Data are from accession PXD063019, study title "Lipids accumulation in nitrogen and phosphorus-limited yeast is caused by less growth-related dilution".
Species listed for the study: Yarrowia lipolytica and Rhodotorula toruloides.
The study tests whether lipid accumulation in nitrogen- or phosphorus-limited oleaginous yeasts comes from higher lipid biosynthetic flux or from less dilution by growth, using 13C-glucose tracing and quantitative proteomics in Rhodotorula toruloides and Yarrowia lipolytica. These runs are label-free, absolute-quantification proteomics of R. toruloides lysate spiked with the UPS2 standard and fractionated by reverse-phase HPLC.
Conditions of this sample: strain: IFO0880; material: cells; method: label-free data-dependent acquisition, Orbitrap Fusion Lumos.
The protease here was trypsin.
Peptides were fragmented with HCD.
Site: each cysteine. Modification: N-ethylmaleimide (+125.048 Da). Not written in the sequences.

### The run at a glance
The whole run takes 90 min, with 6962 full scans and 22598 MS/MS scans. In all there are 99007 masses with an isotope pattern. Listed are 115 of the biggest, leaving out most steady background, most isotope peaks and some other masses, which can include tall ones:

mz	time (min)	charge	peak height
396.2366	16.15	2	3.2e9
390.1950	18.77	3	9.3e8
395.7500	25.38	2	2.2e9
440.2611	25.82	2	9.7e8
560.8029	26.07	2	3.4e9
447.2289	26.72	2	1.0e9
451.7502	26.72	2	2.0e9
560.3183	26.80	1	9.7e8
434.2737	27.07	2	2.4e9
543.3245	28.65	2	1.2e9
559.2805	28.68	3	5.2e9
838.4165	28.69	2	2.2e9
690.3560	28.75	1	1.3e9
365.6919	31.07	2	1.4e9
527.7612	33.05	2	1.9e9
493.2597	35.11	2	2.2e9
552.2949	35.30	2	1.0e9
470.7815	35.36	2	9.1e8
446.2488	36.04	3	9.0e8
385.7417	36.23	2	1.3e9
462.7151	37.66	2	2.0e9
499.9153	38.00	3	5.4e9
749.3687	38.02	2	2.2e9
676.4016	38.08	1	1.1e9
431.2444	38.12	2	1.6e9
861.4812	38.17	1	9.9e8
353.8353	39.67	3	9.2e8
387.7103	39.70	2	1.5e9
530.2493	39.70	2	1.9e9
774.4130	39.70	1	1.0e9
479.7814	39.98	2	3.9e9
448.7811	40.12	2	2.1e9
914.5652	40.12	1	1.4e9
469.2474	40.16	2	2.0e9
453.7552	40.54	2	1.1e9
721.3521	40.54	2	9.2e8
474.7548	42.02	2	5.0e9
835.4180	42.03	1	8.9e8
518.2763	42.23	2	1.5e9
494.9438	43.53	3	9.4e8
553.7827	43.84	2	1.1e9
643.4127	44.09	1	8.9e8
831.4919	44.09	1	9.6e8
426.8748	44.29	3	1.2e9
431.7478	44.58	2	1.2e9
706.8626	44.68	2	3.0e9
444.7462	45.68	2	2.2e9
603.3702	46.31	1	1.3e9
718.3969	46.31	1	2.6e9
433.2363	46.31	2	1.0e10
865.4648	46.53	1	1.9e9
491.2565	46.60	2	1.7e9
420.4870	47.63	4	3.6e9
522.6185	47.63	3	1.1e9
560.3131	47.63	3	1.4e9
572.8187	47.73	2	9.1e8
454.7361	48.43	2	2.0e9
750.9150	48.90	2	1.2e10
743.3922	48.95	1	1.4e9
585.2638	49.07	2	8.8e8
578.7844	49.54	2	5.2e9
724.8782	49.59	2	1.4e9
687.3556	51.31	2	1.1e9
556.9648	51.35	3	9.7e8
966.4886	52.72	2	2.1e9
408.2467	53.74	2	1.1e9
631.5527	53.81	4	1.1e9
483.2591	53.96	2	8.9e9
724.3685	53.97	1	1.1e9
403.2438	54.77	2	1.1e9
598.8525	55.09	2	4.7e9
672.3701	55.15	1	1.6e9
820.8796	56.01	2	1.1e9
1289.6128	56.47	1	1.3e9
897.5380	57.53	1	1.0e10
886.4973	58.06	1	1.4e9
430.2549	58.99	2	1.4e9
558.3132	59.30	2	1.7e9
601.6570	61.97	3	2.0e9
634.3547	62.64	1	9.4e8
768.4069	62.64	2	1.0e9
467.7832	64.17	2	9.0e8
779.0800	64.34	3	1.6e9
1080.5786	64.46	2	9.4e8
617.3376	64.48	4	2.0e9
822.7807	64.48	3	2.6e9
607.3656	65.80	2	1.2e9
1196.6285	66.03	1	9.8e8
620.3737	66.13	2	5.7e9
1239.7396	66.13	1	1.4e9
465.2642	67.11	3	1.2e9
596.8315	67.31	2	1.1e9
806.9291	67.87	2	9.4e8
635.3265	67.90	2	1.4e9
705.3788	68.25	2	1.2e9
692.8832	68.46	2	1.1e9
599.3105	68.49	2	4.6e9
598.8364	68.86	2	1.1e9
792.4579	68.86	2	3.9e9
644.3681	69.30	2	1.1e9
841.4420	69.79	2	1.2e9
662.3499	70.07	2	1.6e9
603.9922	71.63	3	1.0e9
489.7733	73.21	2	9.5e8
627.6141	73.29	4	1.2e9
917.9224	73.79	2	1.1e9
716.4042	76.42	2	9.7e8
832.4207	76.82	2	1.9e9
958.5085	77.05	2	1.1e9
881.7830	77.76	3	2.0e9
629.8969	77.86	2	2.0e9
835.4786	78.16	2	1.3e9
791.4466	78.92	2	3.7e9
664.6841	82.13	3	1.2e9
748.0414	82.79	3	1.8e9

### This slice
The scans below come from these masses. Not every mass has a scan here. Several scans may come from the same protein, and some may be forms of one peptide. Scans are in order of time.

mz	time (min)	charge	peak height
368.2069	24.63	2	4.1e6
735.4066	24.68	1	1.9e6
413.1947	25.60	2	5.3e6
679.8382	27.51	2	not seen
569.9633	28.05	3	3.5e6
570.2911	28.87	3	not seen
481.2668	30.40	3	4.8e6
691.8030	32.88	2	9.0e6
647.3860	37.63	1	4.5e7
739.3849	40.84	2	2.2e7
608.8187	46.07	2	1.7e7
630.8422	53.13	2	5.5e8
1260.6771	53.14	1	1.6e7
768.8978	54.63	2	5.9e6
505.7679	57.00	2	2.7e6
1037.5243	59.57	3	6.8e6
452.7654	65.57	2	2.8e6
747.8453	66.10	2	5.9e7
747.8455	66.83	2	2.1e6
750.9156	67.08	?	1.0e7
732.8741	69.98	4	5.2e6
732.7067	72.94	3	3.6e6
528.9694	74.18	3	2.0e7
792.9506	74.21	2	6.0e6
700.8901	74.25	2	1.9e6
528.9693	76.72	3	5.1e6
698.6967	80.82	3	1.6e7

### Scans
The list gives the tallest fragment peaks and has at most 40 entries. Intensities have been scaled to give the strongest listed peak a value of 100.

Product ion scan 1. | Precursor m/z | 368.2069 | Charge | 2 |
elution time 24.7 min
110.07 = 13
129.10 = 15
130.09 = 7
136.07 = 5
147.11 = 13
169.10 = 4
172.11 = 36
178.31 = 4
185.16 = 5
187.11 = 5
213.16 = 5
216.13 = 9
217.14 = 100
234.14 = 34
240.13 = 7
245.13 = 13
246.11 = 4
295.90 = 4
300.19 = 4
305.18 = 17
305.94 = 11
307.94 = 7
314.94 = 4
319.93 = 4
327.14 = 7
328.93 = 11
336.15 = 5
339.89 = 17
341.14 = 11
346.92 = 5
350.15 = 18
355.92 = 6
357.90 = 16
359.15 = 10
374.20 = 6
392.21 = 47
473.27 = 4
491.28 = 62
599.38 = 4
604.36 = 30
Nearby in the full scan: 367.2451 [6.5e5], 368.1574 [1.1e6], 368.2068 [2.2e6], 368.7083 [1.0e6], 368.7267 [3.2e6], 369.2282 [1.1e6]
Likeliest peptide: MLVSASK
Chance of being right: 99%
Source protein: FGENESH: predicted gene_12.155 protein (FGENESH: predicted gene_12.155, A0A0K3CKD9)
Fragment ions: y1-H2O (129.10) | y1-NH3 (130.09) | y1 (147.11) | int(VS-H2O) (169.10) | int(LV-CO) (185.16) | int(VS) (187.11) | int(LV) (213.16) | y2-H2O (216.13) | a2 (217.14) | y2 (234.14) | b2 (245.13) | int(SAS) (246.11) | int(LVS) (300.19) | y3 (305.18) | y4-H2O (374.20) | y4 (392.21) | y5-H2O (473.27) | y5 (491.28) | y6 (604.36)

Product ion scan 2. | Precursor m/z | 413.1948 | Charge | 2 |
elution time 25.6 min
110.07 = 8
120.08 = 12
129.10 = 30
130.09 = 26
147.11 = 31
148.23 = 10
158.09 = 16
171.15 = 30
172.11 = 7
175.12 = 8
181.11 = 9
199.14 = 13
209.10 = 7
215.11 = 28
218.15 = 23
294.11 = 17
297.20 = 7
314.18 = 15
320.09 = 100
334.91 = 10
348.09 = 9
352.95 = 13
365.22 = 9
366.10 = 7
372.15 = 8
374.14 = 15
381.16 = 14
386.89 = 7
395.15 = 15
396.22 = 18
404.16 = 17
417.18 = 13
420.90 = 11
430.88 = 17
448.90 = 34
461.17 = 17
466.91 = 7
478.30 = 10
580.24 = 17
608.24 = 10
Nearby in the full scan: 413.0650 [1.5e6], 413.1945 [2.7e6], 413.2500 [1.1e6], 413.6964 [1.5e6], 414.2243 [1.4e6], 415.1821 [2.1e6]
Likeliest peptide: AHDLFAK plus an aluminium ion in place of three protons (+23.958 Da), site not determined
Chance of being right: 90%
Source protein: T-complex protein 1 subunit epsilon (FGENESH: predicted gene_17.4, A0A0K3CS15)
Fragment ions: H immonium (110.07) | F immonium (120.08) | y1-H2O (129.10) | y1-NH3 (130.09) | y1 (147.11) | a2 (181.11) | b2 (209.10) | y2 (218.15) | a3 (320.09) | b3 (348.09) | y3 (365.22) | b4 (461.17) | y4 (478.30) | a5 (580.24) | b5 (608.24)

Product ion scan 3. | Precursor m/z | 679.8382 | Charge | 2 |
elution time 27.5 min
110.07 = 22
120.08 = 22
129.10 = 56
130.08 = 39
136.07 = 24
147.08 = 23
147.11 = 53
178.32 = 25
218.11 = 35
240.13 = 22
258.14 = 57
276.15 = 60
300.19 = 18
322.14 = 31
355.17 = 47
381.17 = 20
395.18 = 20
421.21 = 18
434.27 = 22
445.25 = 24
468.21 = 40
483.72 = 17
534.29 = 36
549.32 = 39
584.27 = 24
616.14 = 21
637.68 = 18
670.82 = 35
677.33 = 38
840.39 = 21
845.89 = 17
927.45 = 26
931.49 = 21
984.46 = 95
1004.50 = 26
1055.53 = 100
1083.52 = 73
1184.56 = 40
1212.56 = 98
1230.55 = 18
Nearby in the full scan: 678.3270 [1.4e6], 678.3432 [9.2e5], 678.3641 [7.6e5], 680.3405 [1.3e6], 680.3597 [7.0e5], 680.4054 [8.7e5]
Likeliest peptide: [-17.0265]-QSRPPGAYSGVEK
Chance of being right: 95%
Source protein: Rieske domain-containing protein (FGENESH: predicted gene_7.240, A0A0K3CE28)
Fragment ions: y1-H2O (129.10) | y1-NH3 (130.08) | Y immonium (136.07) | y1 (147.11) | y2-H2O (258.14) | y2 (276.15) | int(AYS) (322.14) | b3 (355.17) | b10-H2O 2+ (483.72) | precursor-H2O 2+ (670.82) | b7 (677.33) | b8 (840.39) | b9 (927.45) | b10 (984.46) | y10 (1004.50) | a11 (1055.53) | b11 (1083.52) | a12 (1184.56) | b12 (1212.56)

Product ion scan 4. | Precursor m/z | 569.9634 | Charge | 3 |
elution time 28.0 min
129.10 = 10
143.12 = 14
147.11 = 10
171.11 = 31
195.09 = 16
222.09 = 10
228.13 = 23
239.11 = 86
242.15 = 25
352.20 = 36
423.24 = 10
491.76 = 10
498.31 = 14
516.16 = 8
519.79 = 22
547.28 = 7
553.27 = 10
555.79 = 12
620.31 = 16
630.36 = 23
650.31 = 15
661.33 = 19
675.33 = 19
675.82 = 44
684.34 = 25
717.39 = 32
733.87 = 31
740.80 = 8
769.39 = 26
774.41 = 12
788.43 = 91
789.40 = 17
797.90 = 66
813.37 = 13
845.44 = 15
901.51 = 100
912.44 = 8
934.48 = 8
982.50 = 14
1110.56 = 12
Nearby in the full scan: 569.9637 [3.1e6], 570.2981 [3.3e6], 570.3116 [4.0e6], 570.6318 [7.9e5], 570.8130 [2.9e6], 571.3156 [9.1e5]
Likeliest peptide: LGAVQEGAHAINGSQQK
Chance of being right: 99%
Source protein: Proteophosphoglycan ppg4 (FGENESH: predicted gene_17.181, A0A0K3CRV9)
Fragment ions: y1-H2O (129.10) | a2 (143.12) | y1 (147.11) | b2 (171.11) | int(VQ) (228.13) | b3 (242.15) | y9 2+ (491.76) | y5 (547.28) | y11 2+ (555.79) | y12 2+ (620.31) | y6 (661.33) | y13-H2O 2+ (675.33) | y13-NH3 2+ (675.82) | y13 2+ (684.34) | y14 2+ (733.87) | y15 2+ (769.39) | y7 (774.41) | y16 2+ (797.90) | y8 (845.44) | b10 (934.48) | y9 (982.50) | y11 (1110.56)

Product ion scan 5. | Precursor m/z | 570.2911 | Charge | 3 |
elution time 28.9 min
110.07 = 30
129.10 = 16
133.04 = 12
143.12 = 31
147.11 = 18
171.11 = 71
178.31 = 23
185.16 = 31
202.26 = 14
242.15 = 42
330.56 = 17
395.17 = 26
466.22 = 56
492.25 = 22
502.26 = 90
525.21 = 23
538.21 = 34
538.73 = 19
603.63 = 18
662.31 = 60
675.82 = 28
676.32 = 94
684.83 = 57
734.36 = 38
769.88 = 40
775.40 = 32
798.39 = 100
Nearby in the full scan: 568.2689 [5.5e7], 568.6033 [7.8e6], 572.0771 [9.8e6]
Against scan 4, this peptide measures about 0.98 Da heavier. Recurring here: that scan's b2, b3 and y1. Shifted by that mass, divided by the ion's charge: scan 4's y6 to 662.31, y7 to 775.40, y9 2+ to 492.25, y13 2+ to 684.83, y14 2+ to 734.36.
Likeliest peptide: LGAVQEGAHAIN[+0.9840]GSQQK
Chance of being right: 75%
Close rivals: LGAVQEGAHAINGSQQ[+0.9840]K (15%); LGAVQEGAHAINGSQ[+0.9840]QK (5%)
The doubt is over which residue is modified.
Source protein: Proteophosphoglycan ppg4 (FGENESH: predicted gene_17.181, A0A0K3CRV9)
Fragment ions (top candidate): H immonium (110.07) | y1-H2O (129.10) | a2 (143.12) | y1 (147.11) | b2 (171.11) | b3 (242.15) | int(EGAH) (395.17) | y9 2+ (492.25) | y6 (662.31) | y13-H2O 2+ (675.82) | y13-NH3 2+ (676.32) | y13 2+ (684.83) | y14 2+ (734.36) | y15 2+ (769.88) | y7 (775.40) | y16 2+ (798.39)

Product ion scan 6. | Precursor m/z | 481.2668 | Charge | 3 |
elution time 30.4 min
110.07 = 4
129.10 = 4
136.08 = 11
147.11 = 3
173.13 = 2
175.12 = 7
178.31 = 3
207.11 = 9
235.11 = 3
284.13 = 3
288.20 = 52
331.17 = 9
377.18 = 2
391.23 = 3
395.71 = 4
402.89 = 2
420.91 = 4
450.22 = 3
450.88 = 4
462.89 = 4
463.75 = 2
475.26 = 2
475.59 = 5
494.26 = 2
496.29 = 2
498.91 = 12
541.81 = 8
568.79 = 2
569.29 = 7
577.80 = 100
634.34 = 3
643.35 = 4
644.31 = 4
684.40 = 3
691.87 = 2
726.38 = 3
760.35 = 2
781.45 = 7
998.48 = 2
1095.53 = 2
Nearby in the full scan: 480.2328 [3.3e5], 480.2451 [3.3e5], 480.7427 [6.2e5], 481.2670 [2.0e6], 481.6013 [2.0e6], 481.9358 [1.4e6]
Likeliest peptide: RSSSSRPPALDLR
Chance of being right: 95%
Source protein: BY PROTMAP: gi|647394793|emb|CDR36027.1| RHTO0S01e12574g1_1 [Rhodosporidium toruloides] (FGENESH: predicted gene_2.345, A0A0K3C9X5)
Fragment ions: y1 (175.12) | y2 (288.20) | b3 (331.17) | y7 2+ (391.23) | b9 2+ (463.75) | precursor-H2O 3+ (475.26) | precursor-NH3 3+ (475.59) | int(PPALD) (494.26) | b11-H2O 2+ (568.79) | b11-NH3 2+ (569.29) | b11 2+ (577.80) | b12 2+ (634.34) | y12 2+ (643.35) | b6-NH3 (644.31) | y6 (684.40) | y7 (781.45)

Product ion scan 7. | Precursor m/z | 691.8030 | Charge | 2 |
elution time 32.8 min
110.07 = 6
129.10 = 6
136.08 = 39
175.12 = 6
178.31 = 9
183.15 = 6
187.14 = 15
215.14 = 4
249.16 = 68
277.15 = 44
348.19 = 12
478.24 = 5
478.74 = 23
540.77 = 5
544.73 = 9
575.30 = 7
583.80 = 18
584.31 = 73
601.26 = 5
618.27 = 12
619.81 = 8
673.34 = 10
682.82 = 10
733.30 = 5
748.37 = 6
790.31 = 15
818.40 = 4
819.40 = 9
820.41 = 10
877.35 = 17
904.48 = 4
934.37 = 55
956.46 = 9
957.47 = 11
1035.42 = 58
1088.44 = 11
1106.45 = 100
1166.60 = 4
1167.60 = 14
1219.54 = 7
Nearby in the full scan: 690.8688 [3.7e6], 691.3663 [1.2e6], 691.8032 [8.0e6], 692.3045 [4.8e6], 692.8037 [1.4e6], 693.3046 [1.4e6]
Likeliest peptide: YLATGSGDNTCR
Chance of being right: 99%
Source protein: FGENESH: predicted gene_12.155 protein (FGENESH: predicted gene_12.155, A0A0K3CKD9)
Fragment ions: Y immonium (136.08) | y1 (175.12) | a2 (249.16) | b2 (277.15) | b3 (348.19) | y10-H2O 2+ (544.73) | y11-H2O 2+ (601.26) | y4 (618.27) | y5 (733.30) | y6 (790.31) | y7 (877.35) | y8 (934.37) | y9 (1035.42) | y10-H2O (1088.44) | y10 (1106.45) | y11 (1219.54)

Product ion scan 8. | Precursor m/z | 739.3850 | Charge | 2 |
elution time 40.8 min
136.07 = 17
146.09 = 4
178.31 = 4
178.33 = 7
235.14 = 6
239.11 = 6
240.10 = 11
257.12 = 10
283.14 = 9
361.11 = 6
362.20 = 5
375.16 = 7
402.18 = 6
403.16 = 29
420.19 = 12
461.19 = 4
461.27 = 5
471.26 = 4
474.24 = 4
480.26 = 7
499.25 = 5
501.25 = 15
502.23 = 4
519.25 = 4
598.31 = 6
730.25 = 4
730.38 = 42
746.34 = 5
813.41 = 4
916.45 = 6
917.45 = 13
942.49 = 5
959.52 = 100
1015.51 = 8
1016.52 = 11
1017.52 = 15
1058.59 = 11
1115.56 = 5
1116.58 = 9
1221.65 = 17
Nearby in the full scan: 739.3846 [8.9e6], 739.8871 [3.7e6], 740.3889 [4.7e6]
Likeliest peptide: QQYVPSTNVVNTK
Chance of being right: 90%
Source protein: Glycoside hydrolase family 15 protein (Rt10032_c03g1531, A0A511KDN3)
Fragment ions: Y immonium (136.07) | b2-H2O (239.11) | b2-NH3 (240.10) | b2 (257.12) | y3 (362.20) | b3-H2O (402.18) | b3-NH3 (403.16) | b3 (420.19) | y4 (461.27) | y9-H2O 2+ (471.26) | y9 2+ (480.26) | int(PSTNV) (499.25) | b4-H2O (501.25) | b4-NH3 (502.23) | b4 (519.25) | precursor-H2O 2+ (730.38) | y9-NH3 (942.49) | y9 (959.52) | y10 (1058.59) | b10 (1116.58) | y11 (1221.65)

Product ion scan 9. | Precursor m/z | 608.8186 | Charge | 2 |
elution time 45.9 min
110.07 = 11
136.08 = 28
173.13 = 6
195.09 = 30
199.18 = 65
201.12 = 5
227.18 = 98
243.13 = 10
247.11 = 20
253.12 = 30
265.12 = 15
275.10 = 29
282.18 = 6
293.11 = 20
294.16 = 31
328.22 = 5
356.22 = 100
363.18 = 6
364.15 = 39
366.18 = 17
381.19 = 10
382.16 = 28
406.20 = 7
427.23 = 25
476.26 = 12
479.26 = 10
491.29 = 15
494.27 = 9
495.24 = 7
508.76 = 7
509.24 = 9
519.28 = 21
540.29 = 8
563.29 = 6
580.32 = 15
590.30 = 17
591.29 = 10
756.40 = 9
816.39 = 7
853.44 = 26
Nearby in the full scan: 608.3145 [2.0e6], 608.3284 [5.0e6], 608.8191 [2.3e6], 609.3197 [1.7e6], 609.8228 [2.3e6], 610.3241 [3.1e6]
Likeliest peptide: TAANVQAWVEK
Chance of being right: 55%
Source protein: BY PROTMAP: gi|472587536|gb|EMS25032.1| retinoblastoma-binding protein 8 [Rhodosporidium toruloides NP11] gi|647398584|emb|CDR42607.1| RHTO0S07e02102g1_1 [Rhodosporidium toruloides] (FGENESH: predicted gene_7.36, A0A0K3CGZ6), if the peptide is right
Fragment ions: no assignments

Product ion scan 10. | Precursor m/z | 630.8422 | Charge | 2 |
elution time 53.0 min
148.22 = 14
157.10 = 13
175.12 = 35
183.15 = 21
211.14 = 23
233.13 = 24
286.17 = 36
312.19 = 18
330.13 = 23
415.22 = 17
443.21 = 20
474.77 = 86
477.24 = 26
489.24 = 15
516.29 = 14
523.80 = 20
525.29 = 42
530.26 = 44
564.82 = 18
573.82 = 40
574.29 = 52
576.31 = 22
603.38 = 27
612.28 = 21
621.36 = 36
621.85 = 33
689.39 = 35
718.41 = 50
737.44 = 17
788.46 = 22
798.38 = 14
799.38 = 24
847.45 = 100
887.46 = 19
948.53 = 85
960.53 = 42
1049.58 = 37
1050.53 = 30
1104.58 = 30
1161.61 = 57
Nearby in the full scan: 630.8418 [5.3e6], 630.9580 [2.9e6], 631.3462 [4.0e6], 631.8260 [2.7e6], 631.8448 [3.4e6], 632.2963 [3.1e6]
Likeliest peptide: VGGSLEDTTLIR
Chance of being right: 99%
Source protein: T-complex protein 1 subunit epsilon (FGENESH: predicted gene_17.4, A0A0K3CS15)
Fragment ions: b2 (157.10) | y1 (175.12) | y7-H2O 2+ (415.22) | y5 (603.38) | y6 (718.41) | y7 (847.45) | y8 (960.53) | y10 (1104.58) | y11 (1161.61)

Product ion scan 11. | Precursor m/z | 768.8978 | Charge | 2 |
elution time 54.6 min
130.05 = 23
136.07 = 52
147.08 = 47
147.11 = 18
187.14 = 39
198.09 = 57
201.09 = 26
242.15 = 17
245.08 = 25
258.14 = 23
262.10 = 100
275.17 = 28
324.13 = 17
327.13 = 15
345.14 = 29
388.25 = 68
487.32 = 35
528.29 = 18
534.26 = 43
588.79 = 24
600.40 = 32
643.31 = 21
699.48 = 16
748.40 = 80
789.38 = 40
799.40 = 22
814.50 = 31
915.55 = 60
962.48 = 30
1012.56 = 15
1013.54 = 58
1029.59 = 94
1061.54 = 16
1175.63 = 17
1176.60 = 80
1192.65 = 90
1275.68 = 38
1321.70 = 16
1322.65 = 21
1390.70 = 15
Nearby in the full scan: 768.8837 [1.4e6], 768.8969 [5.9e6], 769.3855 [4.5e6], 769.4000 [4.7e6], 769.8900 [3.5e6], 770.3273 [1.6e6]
Likeliest peptide: GSAEYNTDVLVIQK
Chance of being right: 99%
Source protein: Proteophosphoglycan ppg4 (FGENESH: predicted gene_17.181, A0A0K3CRV9)
Fragment ions: Y immonium (136.07) | y1 (147.11) | b3-H2O (198.09) | int(AE) (201.09) | int(IQ) (242.15) | y2-NH3 (258.14) | y2 (275.17) | b4-H2O (327.13) | b4 (345.14) | y3 (388.25) | y4 (487.32) | y5 (600.40) | y6 (699.48) | y7 (814.50) | y8 (915.55) | y9-NH3 (1012.56) | y9 (1029.59) | y10-NH3 (1175.63) | y10 (1192.65) | y11 (1321.70)

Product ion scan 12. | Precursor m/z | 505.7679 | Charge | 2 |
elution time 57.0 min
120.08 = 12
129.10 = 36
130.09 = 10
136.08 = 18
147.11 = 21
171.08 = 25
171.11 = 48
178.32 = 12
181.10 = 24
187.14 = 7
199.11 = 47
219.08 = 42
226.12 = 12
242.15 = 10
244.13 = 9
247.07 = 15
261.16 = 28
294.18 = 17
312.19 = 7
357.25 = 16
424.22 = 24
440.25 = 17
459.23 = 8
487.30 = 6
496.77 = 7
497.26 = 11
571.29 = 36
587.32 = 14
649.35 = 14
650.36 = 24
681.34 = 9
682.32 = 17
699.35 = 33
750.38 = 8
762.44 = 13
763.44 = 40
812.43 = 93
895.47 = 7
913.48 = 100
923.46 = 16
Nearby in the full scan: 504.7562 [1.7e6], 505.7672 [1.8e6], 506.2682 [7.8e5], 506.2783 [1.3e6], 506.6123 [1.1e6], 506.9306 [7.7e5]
Likeliest peptide: PTLQFYNK
Chance of being right: 99%
Source protein: BY PROTMAP: gi|342321065|gb|EGU13003.1| Proteophosphoglycan ppg4 [Rhodotorula glutinis ATCC 204091] (FGENESH: predicted gene_5.587, A0A0K3CJ11)
Fragment ions: F immonium (120.08) | y1-H2O (129.10) | y1-NH3 (130.09) | Y immonium (136.08) | y1 (147.11) | a2 (171.11) | b2-H2O (181.10) | b2 (199.11) | int(LQ) (242.15) | y2-NH3 (244.13) | y2 (261.16) | b3-H2O (294.18) | b3 (312.19) | y3 (424.22) | b4 (440.25) | precursor-H2O 2+ (496.77) | precursor-NH3 2+ (497.26) | y4 (571.29) | b5 (587.32) | y5-NH3 (682.32) | y5 (699.35) | b6 (750.38) | y6 (812.43) | y7-H2O (895.47) | y7 (913.48)

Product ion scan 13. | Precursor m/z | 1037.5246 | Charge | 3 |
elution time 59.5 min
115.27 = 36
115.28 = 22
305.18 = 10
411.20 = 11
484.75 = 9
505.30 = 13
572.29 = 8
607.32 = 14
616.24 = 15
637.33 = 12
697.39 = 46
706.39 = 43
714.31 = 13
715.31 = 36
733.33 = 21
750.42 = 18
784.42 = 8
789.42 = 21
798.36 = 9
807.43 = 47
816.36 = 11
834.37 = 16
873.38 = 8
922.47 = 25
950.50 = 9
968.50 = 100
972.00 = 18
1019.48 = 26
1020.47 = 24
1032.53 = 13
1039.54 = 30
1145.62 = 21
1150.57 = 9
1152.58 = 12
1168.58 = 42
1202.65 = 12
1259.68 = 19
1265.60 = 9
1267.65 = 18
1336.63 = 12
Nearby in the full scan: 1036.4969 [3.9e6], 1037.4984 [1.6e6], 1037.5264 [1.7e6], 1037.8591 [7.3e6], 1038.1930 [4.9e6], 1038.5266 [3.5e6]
Likeliest peptide: HSVSPVVTPQLGGPETEQVEAPSSPPVDAAK
Chance of being right: 90%
Source protein: BY PROTMAP: gi|342321065|gb|EGU13003.1| Proteophosphoglycan ppg4 [Rhodotorula glutinis ATCC 204091] (FGENESH: predicted gene_5.587, A0A0K3CJ11)
Fragment ions: b4 (411.20) | y10 2+ (484.75) | b6 (607.32) | y7 (697.39) | b7 (706.39) | y8 (784.42) | b8-H2O (789.42) | b8 (807.43) | b18 2+ (922.47) | y10-H2O (950.50) | y10 (968.50) | b19 2+ (972.00) | y11 (1039.54) | b11 (1145.62) | y12-H2O (1150.57) | y23 2+ (1152.58) | y12 (1168.58) | b12 (1202.65) | b13 (1259.68) | y13 (1267.65)

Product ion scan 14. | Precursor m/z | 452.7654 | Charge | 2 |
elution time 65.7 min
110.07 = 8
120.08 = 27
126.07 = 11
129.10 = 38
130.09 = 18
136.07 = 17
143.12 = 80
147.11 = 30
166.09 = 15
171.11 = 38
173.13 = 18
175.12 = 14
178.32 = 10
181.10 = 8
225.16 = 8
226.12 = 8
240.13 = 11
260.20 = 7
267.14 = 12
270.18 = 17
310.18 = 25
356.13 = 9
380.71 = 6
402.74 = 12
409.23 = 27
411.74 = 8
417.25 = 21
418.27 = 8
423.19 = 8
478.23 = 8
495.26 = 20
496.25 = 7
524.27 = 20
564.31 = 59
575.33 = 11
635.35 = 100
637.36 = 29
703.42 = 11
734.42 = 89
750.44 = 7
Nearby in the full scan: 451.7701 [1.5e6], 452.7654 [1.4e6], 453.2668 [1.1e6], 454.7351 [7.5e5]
Likeliest peptide: GIVAFLER
Chance of being right: 65%
Close rivals: GLVAFIER (35%)
The sequence fits with Ile and with Leu.
Source protein: BY PROTMAP: gi|647394793|emb|CDR36027.1| RHTO0S01e12574g1_1 [Rhodosporidium toruloides] (FGENESH: predicted gene_2.345, A0A0K3C9X5)
Fragment ions (top candidate): F immonium (120.08) | a2 (143.12) | b2 (171.11) | y1 (175.12) | b3 (270.18) | y3 (417.25) | y4 (564.31) | y5 (635.35) | y6 (734.42)

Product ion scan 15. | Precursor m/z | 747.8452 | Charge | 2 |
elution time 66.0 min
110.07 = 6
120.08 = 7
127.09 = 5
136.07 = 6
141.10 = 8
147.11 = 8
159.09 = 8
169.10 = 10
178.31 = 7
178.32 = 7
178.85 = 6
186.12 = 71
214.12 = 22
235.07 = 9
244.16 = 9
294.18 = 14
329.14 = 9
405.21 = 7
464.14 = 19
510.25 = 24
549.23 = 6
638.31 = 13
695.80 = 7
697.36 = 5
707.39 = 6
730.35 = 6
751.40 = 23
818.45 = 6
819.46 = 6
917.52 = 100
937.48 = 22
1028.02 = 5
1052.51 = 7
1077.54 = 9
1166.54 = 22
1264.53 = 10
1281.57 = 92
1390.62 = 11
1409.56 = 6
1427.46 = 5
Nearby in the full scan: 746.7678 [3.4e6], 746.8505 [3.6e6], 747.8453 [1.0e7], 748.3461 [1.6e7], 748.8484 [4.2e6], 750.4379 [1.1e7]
Likeliest peptide: NVDNDWLQSEFK
Chance of being right: 99%
Source protein: BY PROTMAP: gi|472580369|gb|EMS18176.1| single-stranded DNA binding protein [Rhodosporidium toruloides NP11] gi|647402897|emb|CDR49083.1| RHTO0S23e00276g1_1 [Rhodosporidium toruloides] (FGENESH: predicted gene_5.184, A0A0K3CD13)
Fragment ions: F immonium (120.08) | y1 (147.11) | W immonium (159.09) | a2 (186.12) | b2 (214.12) | y2 (294.18) | b3 (329.14) | y3-H2O (405.21) | y4 (510.25) | y5 (638.31) | y6 (751.40) | y7 (937.48) | y8 (1052.51) | y9 (1166.54) | y10 (1281.57)

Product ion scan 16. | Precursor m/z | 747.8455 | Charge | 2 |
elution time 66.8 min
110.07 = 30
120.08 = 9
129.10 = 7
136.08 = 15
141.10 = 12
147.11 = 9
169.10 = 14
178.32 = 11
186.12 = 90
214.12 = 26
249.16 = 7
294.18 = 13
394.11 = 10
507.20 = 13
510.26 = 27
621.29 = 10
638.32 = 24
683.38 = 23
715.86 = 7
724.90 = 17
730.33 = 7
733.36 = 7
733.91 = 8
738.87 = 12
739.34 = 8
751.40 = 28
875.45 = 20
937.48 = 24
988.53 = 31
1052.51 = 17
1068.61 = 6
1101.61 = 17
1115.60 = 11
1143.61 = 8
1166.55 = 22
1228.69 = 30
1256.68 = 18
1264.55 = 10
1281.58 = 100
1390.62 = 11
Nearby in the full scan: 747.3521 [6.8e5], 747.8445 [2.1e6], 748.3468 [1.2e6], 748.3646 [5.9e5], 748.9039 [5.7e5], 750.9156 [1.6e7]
Same precursor as scan 15. The peaks in common include that scan's y2, y4, y5, y6, y7, y8, y9 and y10.
Likeliest peptide: NVDNDWLQSEFK
Chance of being right: 99%
Source protein: BY PROTMAP: gi|472580369|gb|EMS18176.1| single-stranded DNA binding protein [Rhodosporidium toruloides NP11] gi|647402897|emb|CDR49083.1| RHTO0S23e00276g1_1 [Rhodosporidium toruloides] (FGENESH: predicted gene_5.184, A0A0K3CD13)
Fragment ions: F immonium (120.08) | y1-H2O (129.10) | y1 (147.11) | a2 (186.12) | b2 (214.12) | y2 (294.18) | y4 (510.26) | y5-NH3 (621.29) | y5 (638.32) | y6 (751.40) | y7 (937.48) | y8 (1052.51) | y9 (1166.55) | y10-NH3 (1264.55) | y10 (1281.58)

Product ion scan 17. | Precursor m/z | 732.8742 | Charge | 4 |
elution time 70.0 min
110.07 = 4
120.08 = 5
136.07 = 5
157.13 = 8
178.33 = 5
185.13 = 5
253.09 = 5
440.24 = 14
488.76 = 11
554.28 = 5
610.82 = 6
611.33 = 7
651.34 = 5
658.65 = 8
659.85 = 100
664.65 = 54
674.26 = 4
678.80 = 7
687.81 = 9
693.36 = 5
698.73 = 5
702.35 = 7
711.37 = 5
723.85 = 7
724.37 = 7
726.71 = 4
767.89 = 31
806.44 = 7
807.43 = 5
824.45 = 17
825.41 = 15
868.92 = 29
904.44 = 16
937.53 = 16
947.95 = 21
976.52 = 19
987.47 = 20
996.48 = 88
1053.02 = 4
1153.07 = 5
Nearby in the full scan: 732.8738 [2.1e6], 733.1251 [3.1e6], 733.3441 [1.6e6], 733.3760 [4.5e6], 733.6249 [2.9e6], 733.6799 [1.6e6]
Likeliest peptide: ALNDPLSLLPSASDSEPGSPTSPHLNRR
Chance of being right: 90%
Source protein: BY PROTMAP: gi|472588666|gb|EMS26138.1| alkaline phosphatase D [Rhodosporidium toruloides NP11] gi|647396455|emb|CDR38676.1| RHTO0S03e12024g1_1 [Rhodosporidium toruloides] (FGENESH: predicted gene_17.48, A0A0K3CNZ7)
Fragment ions: H immonium (110.07) | a2 (157.13) | b2 (185.13) | y12 3+ (440.24) | y11 2+ (611.33) | y12-NH3 2+ (651.34) | y12 2+ (659.85) | y19 3+ (664.65) | b7-H2O (693.36) | y20 3+ (702.35) | b7 (711.37) | y13 2+ (724.37) | y14 2+ (767.89) | b8-H2O (806.44) | b8-NH3 (807.43) | b8 (824.45) | y15 2+ (825.41) | y16 2+ (868.92) | y17 2+ (904.44) | b9 (937.53) | y18 2+ (947.95) | y19-H2O 2+ (987.47) | y19 2+ (996.48) | y20 2+ (1053.02)

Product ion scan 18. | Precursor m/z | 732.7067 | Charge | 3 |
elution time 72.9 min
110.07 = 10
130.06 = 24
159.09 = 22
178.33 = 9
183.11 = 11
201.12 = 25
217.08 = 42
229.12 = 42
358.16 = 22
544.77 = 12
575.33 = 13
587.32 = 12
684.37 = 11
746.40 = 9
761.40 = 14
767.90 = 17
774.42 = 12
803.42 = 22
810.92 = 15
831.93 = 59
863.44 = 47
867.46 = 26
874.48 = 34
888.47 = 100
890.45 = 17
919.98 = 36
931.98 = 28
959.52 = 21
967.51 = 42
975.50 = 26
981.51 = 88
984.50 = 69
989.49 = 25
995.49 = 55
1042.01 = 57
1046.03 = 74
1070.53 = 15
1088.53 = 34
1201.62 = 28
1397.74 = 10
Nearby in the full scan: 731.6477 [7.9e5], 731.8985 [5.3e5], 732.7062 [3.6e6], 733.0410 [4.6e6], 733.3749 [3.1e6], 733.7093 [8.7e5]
Likeliest peptide: LDELGRPYGSLPVHAGLWES
Chance of being right: 99%
Source protein: Rieske domain-containing protein (FGENESH: predicted gene_7.240, A0A0K3CE28)
Fragment ions: H immonium (110.07) | W immonium (159.09) | a2 (201.12) | y2-H2O (217.08) | b2 (229.12) | b3 (358.16) | b10 2+ (544.77) | int(PVHAGL) (575.33) | b6 (684.37) | b14 2+ (767.90) | b15 2+ (803.42) | b16 2+ (831.93) | y16 2+ (863.44) | b17 2+ (888.47) | y17 2+ (919.98) | y18-H2O 2+ (975.50) | b18 2+ (981.51) | y18 2+ (984.50) | y9 (995.49) | y19 2+ (1042.01) | b19 2+ (1046.03) | b10-H2O (1070.53) | b10 (1088.53) | b11 (1201.62) | b13 (1397.74)

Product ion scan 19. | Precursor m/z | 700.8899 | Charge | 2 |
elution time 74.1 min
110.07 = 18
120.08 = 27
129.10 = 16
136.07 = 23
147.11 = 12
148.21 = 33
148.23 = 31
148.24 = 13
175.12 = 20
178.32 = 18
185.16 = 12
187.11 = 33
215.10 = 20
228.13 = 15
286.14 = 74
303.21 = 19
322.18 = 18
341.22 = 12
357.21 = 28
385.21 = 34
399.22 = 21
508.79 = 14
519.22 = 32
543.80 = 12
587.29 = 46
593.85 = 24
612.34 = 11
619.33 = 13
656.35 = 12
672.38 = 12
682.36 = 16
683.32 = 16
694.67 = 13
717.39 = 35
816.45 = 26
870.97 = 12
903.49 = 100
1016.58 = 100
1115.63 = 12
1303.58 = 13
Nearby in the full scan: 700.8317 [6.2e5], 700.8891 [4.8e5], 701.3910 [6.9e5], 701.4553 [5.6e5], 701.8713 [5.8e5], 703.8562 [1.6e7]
Likeliest peptide: VDAVLSVADLDRK
Chance of being right: 99%
Source protein: T-complex protein 1 subunit epsilon (FGENESH: predicted gene_17.4, A0A0K3CS15)
Fragment ions: y1-H2O (129.10) | y1 (147.11) | a2 (187.11) | b2 (215.10) | b3 (286.14) | y2 (303.21) | a4 (357.21) | b4 (385.21) | int(DAVL) (399.22) | y9 2+ (508.79) | y11 2+ (593.85) | b12-NH3 2+ (619.33) | y6 (717.39) | y7 (816.45) | y8 (903.49) | y9 (1016.58) | y10 (1115.63)

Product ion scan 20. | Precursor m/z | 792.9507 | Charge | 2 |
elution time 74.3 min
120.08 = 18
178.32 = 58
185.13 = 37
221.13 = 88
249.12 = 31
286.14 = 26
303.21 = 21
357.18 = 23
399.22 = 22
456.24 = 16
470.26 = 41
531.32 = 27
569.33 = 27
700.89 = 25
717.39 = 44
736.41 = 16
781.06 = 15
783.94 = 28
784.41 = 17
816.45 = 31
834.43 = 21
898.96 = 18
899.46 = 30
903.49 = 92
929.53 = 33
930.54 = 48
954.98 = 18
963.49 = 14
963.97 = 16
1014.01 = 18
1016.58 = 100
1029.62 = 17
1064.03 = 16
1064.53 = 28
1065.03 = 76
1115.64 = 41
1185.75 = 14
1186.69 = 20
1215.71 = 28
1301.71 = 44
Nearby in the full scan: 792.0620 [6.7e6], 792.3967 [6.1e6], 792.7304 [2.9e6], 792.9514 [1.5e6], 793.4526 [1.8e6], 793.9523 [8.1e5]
Relative to scan 19, this peptide measures about 184.12 Da heavier. Shared peaks include scan 19's y2, y6, y7, y8, y9 and y10. Shifted by that mass: that scan's b2 to 399.22 (b4 here), b3 to 470.26 (b5 here), b4 to 569.33 (b6 here).
Likeliest peptide: IAVDAVLSVADLDRK
Chance of being right: 99%
Source protein: T-complex protein 1 subunit epsilon (FGENESH: predicted gene_17.4, A0A0K3CS15)
Fragment ions: b2 (185.13) | int(AVD) (286.14) | y2 (303.21) | int(AVDA) (357.18) | b4 (399.22) | b5 (470.26) | y4 (531.32) | b6 (569.33) | y13 2+ (700.89) | y6 (717.39) | y14 2+ (736.41) | precursor-H2O 2+ (783.94) | y7 (816.45) | y8 (903.49) | y9 (1016.58) | y10 (1115.64) | y11 (1186.69) | y12 (1301.71)

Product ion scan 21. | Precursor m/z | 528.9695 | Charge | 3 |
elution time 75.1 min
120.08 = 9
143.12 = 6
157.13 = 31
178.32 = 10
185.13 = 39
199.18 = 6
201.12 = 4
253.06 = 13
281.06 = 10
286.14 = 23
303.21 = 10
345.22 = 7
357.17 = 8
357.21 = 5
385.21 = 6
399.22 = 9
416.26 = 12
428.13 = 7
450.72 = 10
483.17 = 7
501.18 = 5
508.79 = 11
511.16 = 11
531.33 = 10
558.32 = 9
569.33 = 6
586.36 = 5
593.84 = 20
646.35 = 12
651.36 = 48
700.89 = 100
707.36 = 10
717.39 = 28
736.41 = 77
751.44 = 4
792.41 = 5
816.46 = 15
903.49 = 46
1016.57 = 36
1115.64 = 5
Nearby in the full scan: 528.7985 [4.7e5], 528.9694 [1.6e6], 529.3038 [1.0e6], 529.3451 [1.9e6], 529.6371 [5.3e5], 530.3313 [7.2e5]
Same neutral mass as scan 20, at another charge. Recurring here: that scan's y4, y6, y7, y8, y9, y10, y13 2+ and y14 2+.
Likeliest peptide: IAVDAVLSVADLDRK
Chance of being right: 99%
Source protein: T-complex protein 1 subunit epsilon (FGENESH: predicted gene_17.4, A0A0K3CS15)
Fragment ions: a2 (157.13) | b2 (185.13) | int(LS) (201.12) | int(AVD) (286.14) | y2 (303.21) | int(AVDA) (357.17) | int(VDAV) (385.21) | b4 (399.22) | y9 2+ (508.79) | y4 (531.33) | y10 2+ (558.32) | b6 (569.33) | y11 2+ (593.84) | y5 (646.35) | y12 2+ (651.36) | y13 2+ (700.89) | y6 (717.39) | y14 2+ (736.41) | b8-H2O (751.44) | y7 (816.46) | y8 (903.49) | y9 (1016.57) | y10 (1115.64)

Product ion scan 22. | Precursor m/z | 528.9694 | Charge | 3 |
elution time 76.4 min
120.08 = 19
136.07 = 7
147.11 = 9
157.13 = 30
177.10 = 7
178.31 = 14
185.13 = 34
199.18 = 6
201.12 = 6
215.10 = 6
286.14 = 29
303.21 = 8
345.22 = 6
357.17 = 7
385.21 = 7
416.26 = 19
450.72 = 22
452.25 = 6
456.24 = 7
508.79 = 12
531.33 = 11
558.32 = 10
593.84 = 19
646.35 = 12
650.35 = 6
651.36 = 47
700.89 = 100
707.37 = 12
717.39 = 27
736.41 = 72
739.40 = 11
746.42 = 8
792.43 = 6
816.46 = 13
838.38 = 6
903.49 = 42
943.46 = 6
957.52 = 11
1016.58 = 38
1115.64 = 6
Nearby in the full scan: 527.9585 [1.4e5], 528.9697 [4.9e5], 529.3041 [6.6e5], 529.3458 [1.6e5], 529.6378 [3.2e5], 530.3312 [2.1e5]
Same precursor as scan 21. Shared peaks include scan 21's y9, y9 2+, y10, y10 2+, y11 2+, y12 2+, y13 2+ and y14 2+.
Likeliest peptide: IAVDAVLSVADLDRK
Chance of being right: 99%
Source protein: T-complex protein 1 subunit epsilon (FGENESH: predicted gene_17.4, A0A0K3CS15)
Fragment ions: y1 (147.11) | a2 (157.13) | b2 (185.13) | int(LS) (201.12) | int(VD) (215.10) | int(AVD) (286.14) | y2 (303.21) | int(AVDA) (357.17) | int(VDAV) (385.21) | y8 2+ (452.25) | y9 2+ (508.79) | y4 (531.33) | y10 2+ (558.32) | y11 2+ (593.84) | y5 (646.35) | y12 2+ (651.36) | y13 2+ (700.89) | y6 (717.39) | y14 2+ (736.41) | y7 (816.46) | y8 (903.49) | y9 (1016.58) | y10 (1115.64)

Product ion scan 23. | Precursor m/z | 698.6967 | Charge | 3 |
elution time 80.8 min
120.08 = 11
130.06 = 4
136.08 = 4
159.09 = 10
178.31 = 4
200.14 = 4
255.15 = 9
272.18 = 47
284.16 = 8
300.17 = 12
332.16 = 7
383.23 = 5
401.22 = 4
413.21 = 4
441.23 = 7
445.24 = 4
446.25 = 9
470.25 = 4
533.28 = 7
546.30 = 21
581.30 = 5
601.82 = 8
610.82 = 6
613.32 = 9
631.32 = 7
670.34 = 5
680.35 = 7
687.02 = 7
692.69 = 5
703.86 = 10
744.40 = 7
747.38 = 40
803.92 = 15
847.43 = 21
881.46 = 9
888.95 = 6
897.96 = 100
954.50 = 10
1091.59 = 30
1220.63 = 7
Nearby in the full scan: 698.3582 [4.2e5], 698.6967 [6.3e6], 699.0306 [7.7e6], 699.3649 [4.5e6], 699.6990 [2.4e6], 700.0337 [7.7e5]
Likeliest peptide: WITSLSWEPIHLNASSPR
Chance of being right: 99%
Source protein: FGENESH: predicted gene_12.155 protein (FGENESH: predicted gene_12.155, A0A0K3CKD9)
Fragment ions: W immonium (159.09) | b2 (300.17) | b3 (401.22) | y8 2+ (441.23) | y10 2+ (546.30) | y11-H2O 2+ (601.82) | y11 2+ (610.82) | y6 (631.32) | precursor-H2O 3+ (692.69) | y12 2+ (703.86) | y7 (744.40) | y13 2+ (747.38) | y14 2+ (803.92) | y15 2+ (847.43) | y8 (881.46) | y16-H2O 2+ (888.95) | y16 2+ (897.96) | y17 2+ (954.50) | y10 (1091.59) | y11 (1220.63)

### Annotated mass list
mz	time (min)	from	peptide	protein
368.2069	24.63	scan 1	MLVSASK	FGENESH: predicted gene_12.155 protein (A0A0K3CKD9)
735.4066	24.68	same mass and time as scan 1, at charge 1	MLVSASK	FGENESH: predicted gene_12.155 protein (A0A0K3CKD9)
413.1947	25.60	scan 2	AHDLFAK and an aluminium ion in place of three protons (+23.958 Da), position not fixed by the fragments	T-complex protein 1 subunit epsilon (A0A0K3CS15)
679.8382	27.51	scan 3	[-17.0265]-QSRPPGAYSGVEK	Rieske domain-containing protein (A0A0K3CE28)
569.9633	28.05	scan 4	LGAVQEGAHAINGSQQK	Proteophosphoglycan ppg4 (A0A0K3CRV9)
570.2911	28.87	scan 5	LGAVQEGAHAIN[+0.9840]GSQQK (site uncertain)	Proteophosphoglycan ppg4 (A0A0K3CRV9)
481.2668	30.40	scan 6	RSSSSRPPALDLR	BY PROTMAP: gi|647394793|emb|CDR36027.1| RHTO0S01e12574g1_1 [Rhodosporidium toruloides] (A0A0K3C9X5)
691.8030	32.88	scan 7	YLATGSGDNTCR	FGENESH: predicted gene_12.155 protein (A0A0K3CKD9)
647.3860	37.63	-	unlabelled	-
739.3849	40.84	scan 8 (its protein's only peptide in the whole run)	QQYVPSTNVVNTK	Glycoside hydrolase family 15 protein (A0A511KDN3) (rests on one peptide)
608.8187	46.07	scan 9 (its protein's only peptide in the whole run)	TAANVQAWVEK (uncertain)	BY PROTMAP: gi|472587536|gb|EMS25032.1| retinoblastoma-binding protein 8 [Rhodosporidium toruloides NP11] gi|647398584|emb|CDR42607.1| RHTO0S07e02102g1_1 [Rhodosporidium toruloides] (A0A0K3CGZ6), if the peptide is right (rests on one peptide)
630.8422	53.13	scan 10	VGGSLEDTTLIR	T-complex protein 1 subunit epsilon (A0A0K3CS15)
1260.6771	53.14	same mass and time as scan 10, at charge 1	VGGSLEDTTLIR	T-complex protein 1 subunit epsilon (A0A0K3CS15)
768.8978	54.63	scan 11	GSAEYNTDVLVIQK	Proteophosphoglycan ppg4 (A0A0K3CRV9)
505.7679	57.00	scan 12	PTLQFYNK	BY PROTMAP: gi|342321065|gb|EGU13003.1| Proteophosphoglycan ppg4 [Rhodotorula glutinis ATCC 204091] (A0A0K3CJ11)
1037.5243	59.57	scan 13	HSVSPVVTPQLGGPETEQVEAPSSPPVDAAK	BY PROTMAP: gi|342321065|gb|EGU13003.1| Proteophosphoglycan ppg4 [Rhodotorula glutinis ATCC 204091] (A0A0K3CJ11)
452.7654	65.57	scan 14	GIVAFLER (I or L uncertain)	BY PROTMAP: gi|647394793|emb|CDR36027.1| RHTO0S01e12574g1_1 [Rhodosporidium toruloides] (A0A0K3C9X5)
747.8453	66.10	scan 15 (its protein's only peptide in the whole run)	NVDNDWLQSEFK	BY PROTMAP: gi|472580369|gb|EMS18176.1| single-stranded DNA binding protein [Rhodosporidium toruloides NP11] gi|647402897|emb|CDR49083.1| RHTO0S23e00276g1_1 [Rhodosporidium toruloides] (A0A0K3CD13) (rests on one peptide)
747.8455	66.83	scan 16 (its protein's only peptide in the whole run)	NVDNDWLQSEFK	BY PROTMAP: gi|472580369|gb|EMS18176.1| single-stranded DNA binding protein [Rhodosporidium toruloides NP11] gi|647402897|emb|CDR49083.1| RHTO0S23e00276g1_1 [Rhodosporidium toruloides] (A0A0K3CD13) (rests on one peptide)
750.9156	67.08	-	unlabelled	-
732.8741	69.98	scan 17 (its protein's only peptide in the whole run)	ALNDPLSLLPSASDSEPGSPTSPHLNRR	BY PROTMAP: gi|472588666|gb|EMS26138.1| alkaline phosphatase D [Rhodosporidium toruloides NP11] gi|647396455|emb|CDR38676.1| RHTO0S03e12024g1_1 [Rhodosporidium toruloides] (A0A0K3CNZ7) (rests on one peptide)
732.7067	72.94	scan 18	LDELGRPYGSLPVHAGLWES	Rieske domain-containing protein (A0A0K3CE28)
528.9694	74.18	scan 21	IAVDAVLSVADLDRK	T-complex protein 1 subunit epsilon (A0A0K3CS15)
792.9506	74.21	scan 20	IAVDAVLSVADLDRK	T-complex protein 1 subunit epsilon (A0A0K3CS15)
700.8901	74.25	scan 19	VDAVLSVADLDRK	T-complex protein 1 subunit epsilon (A0A0K3CS15)
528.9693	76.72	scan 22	IAVDAVLSVADLDRK	T-complex protein 1 subunit epsilon (A0A0K3CS15)
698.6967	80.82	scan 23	WITSLSWEPIHLNASSPR	FGENESH: predicted gene_12.155 protein (A0A0K3CKD9)

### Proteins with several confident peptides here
- Scans 1, 7 and 23: 3 peptides of FGENESH: predicted gene_12.155 protein (FGENESH: predicted gene_12.155, A0A0K3CKD9). These scans cover residues 138-149, 211-228 and 439-445 of its 494 residues.
- Scans 2, 10, 19, 20, 21 and 22: 4 peptides of T-complex protein 1 subunit epsilon (FGENESH: predicted gene_17.4, A0A0K3CS15). These scans cover residues 184-205 and 218-229 of its 548 residues.
- Scans 3 and 18: 2 peptides of Rieske domain-containing protein (FGENESH: predicted gene_7.240, A0A0K3CE28). These scans cover residues 44-56 and 327-346 of its 480 residues.
- Scans 4, 5 and 11: 2 peptides of Proteophosphoglycan ppg4 (FGENESH: predicted gene_17.181, A0A0K3CRV9). These scans cover residues 221-237 and 508-521 of its 903 residues.
- Scans 6 and 14: 2 peptides of BY PROTMAP: gi|647394793|emb|CDR36027.1| RHTO0S01e12574g1_1 [Rhodosporidium toruloides] (FGENESH: predicted gene_2.345, A0A0K3C9X5). These scans cover residues 17-29 and 968-975 of its 1321 residues.
- Scans 12 and 13: 2 peptides of BY PROTMAP: gi|342321065|gb|EGU13003.1| Proteophosphoglycan ppg4 [Rhodotorula glutinis ATCC 204091] (FGENESH: predicted gene_5.587, A0A0K3CJ11). These scans cover residues 379-386 and 1159-1189 of its 2510 residues.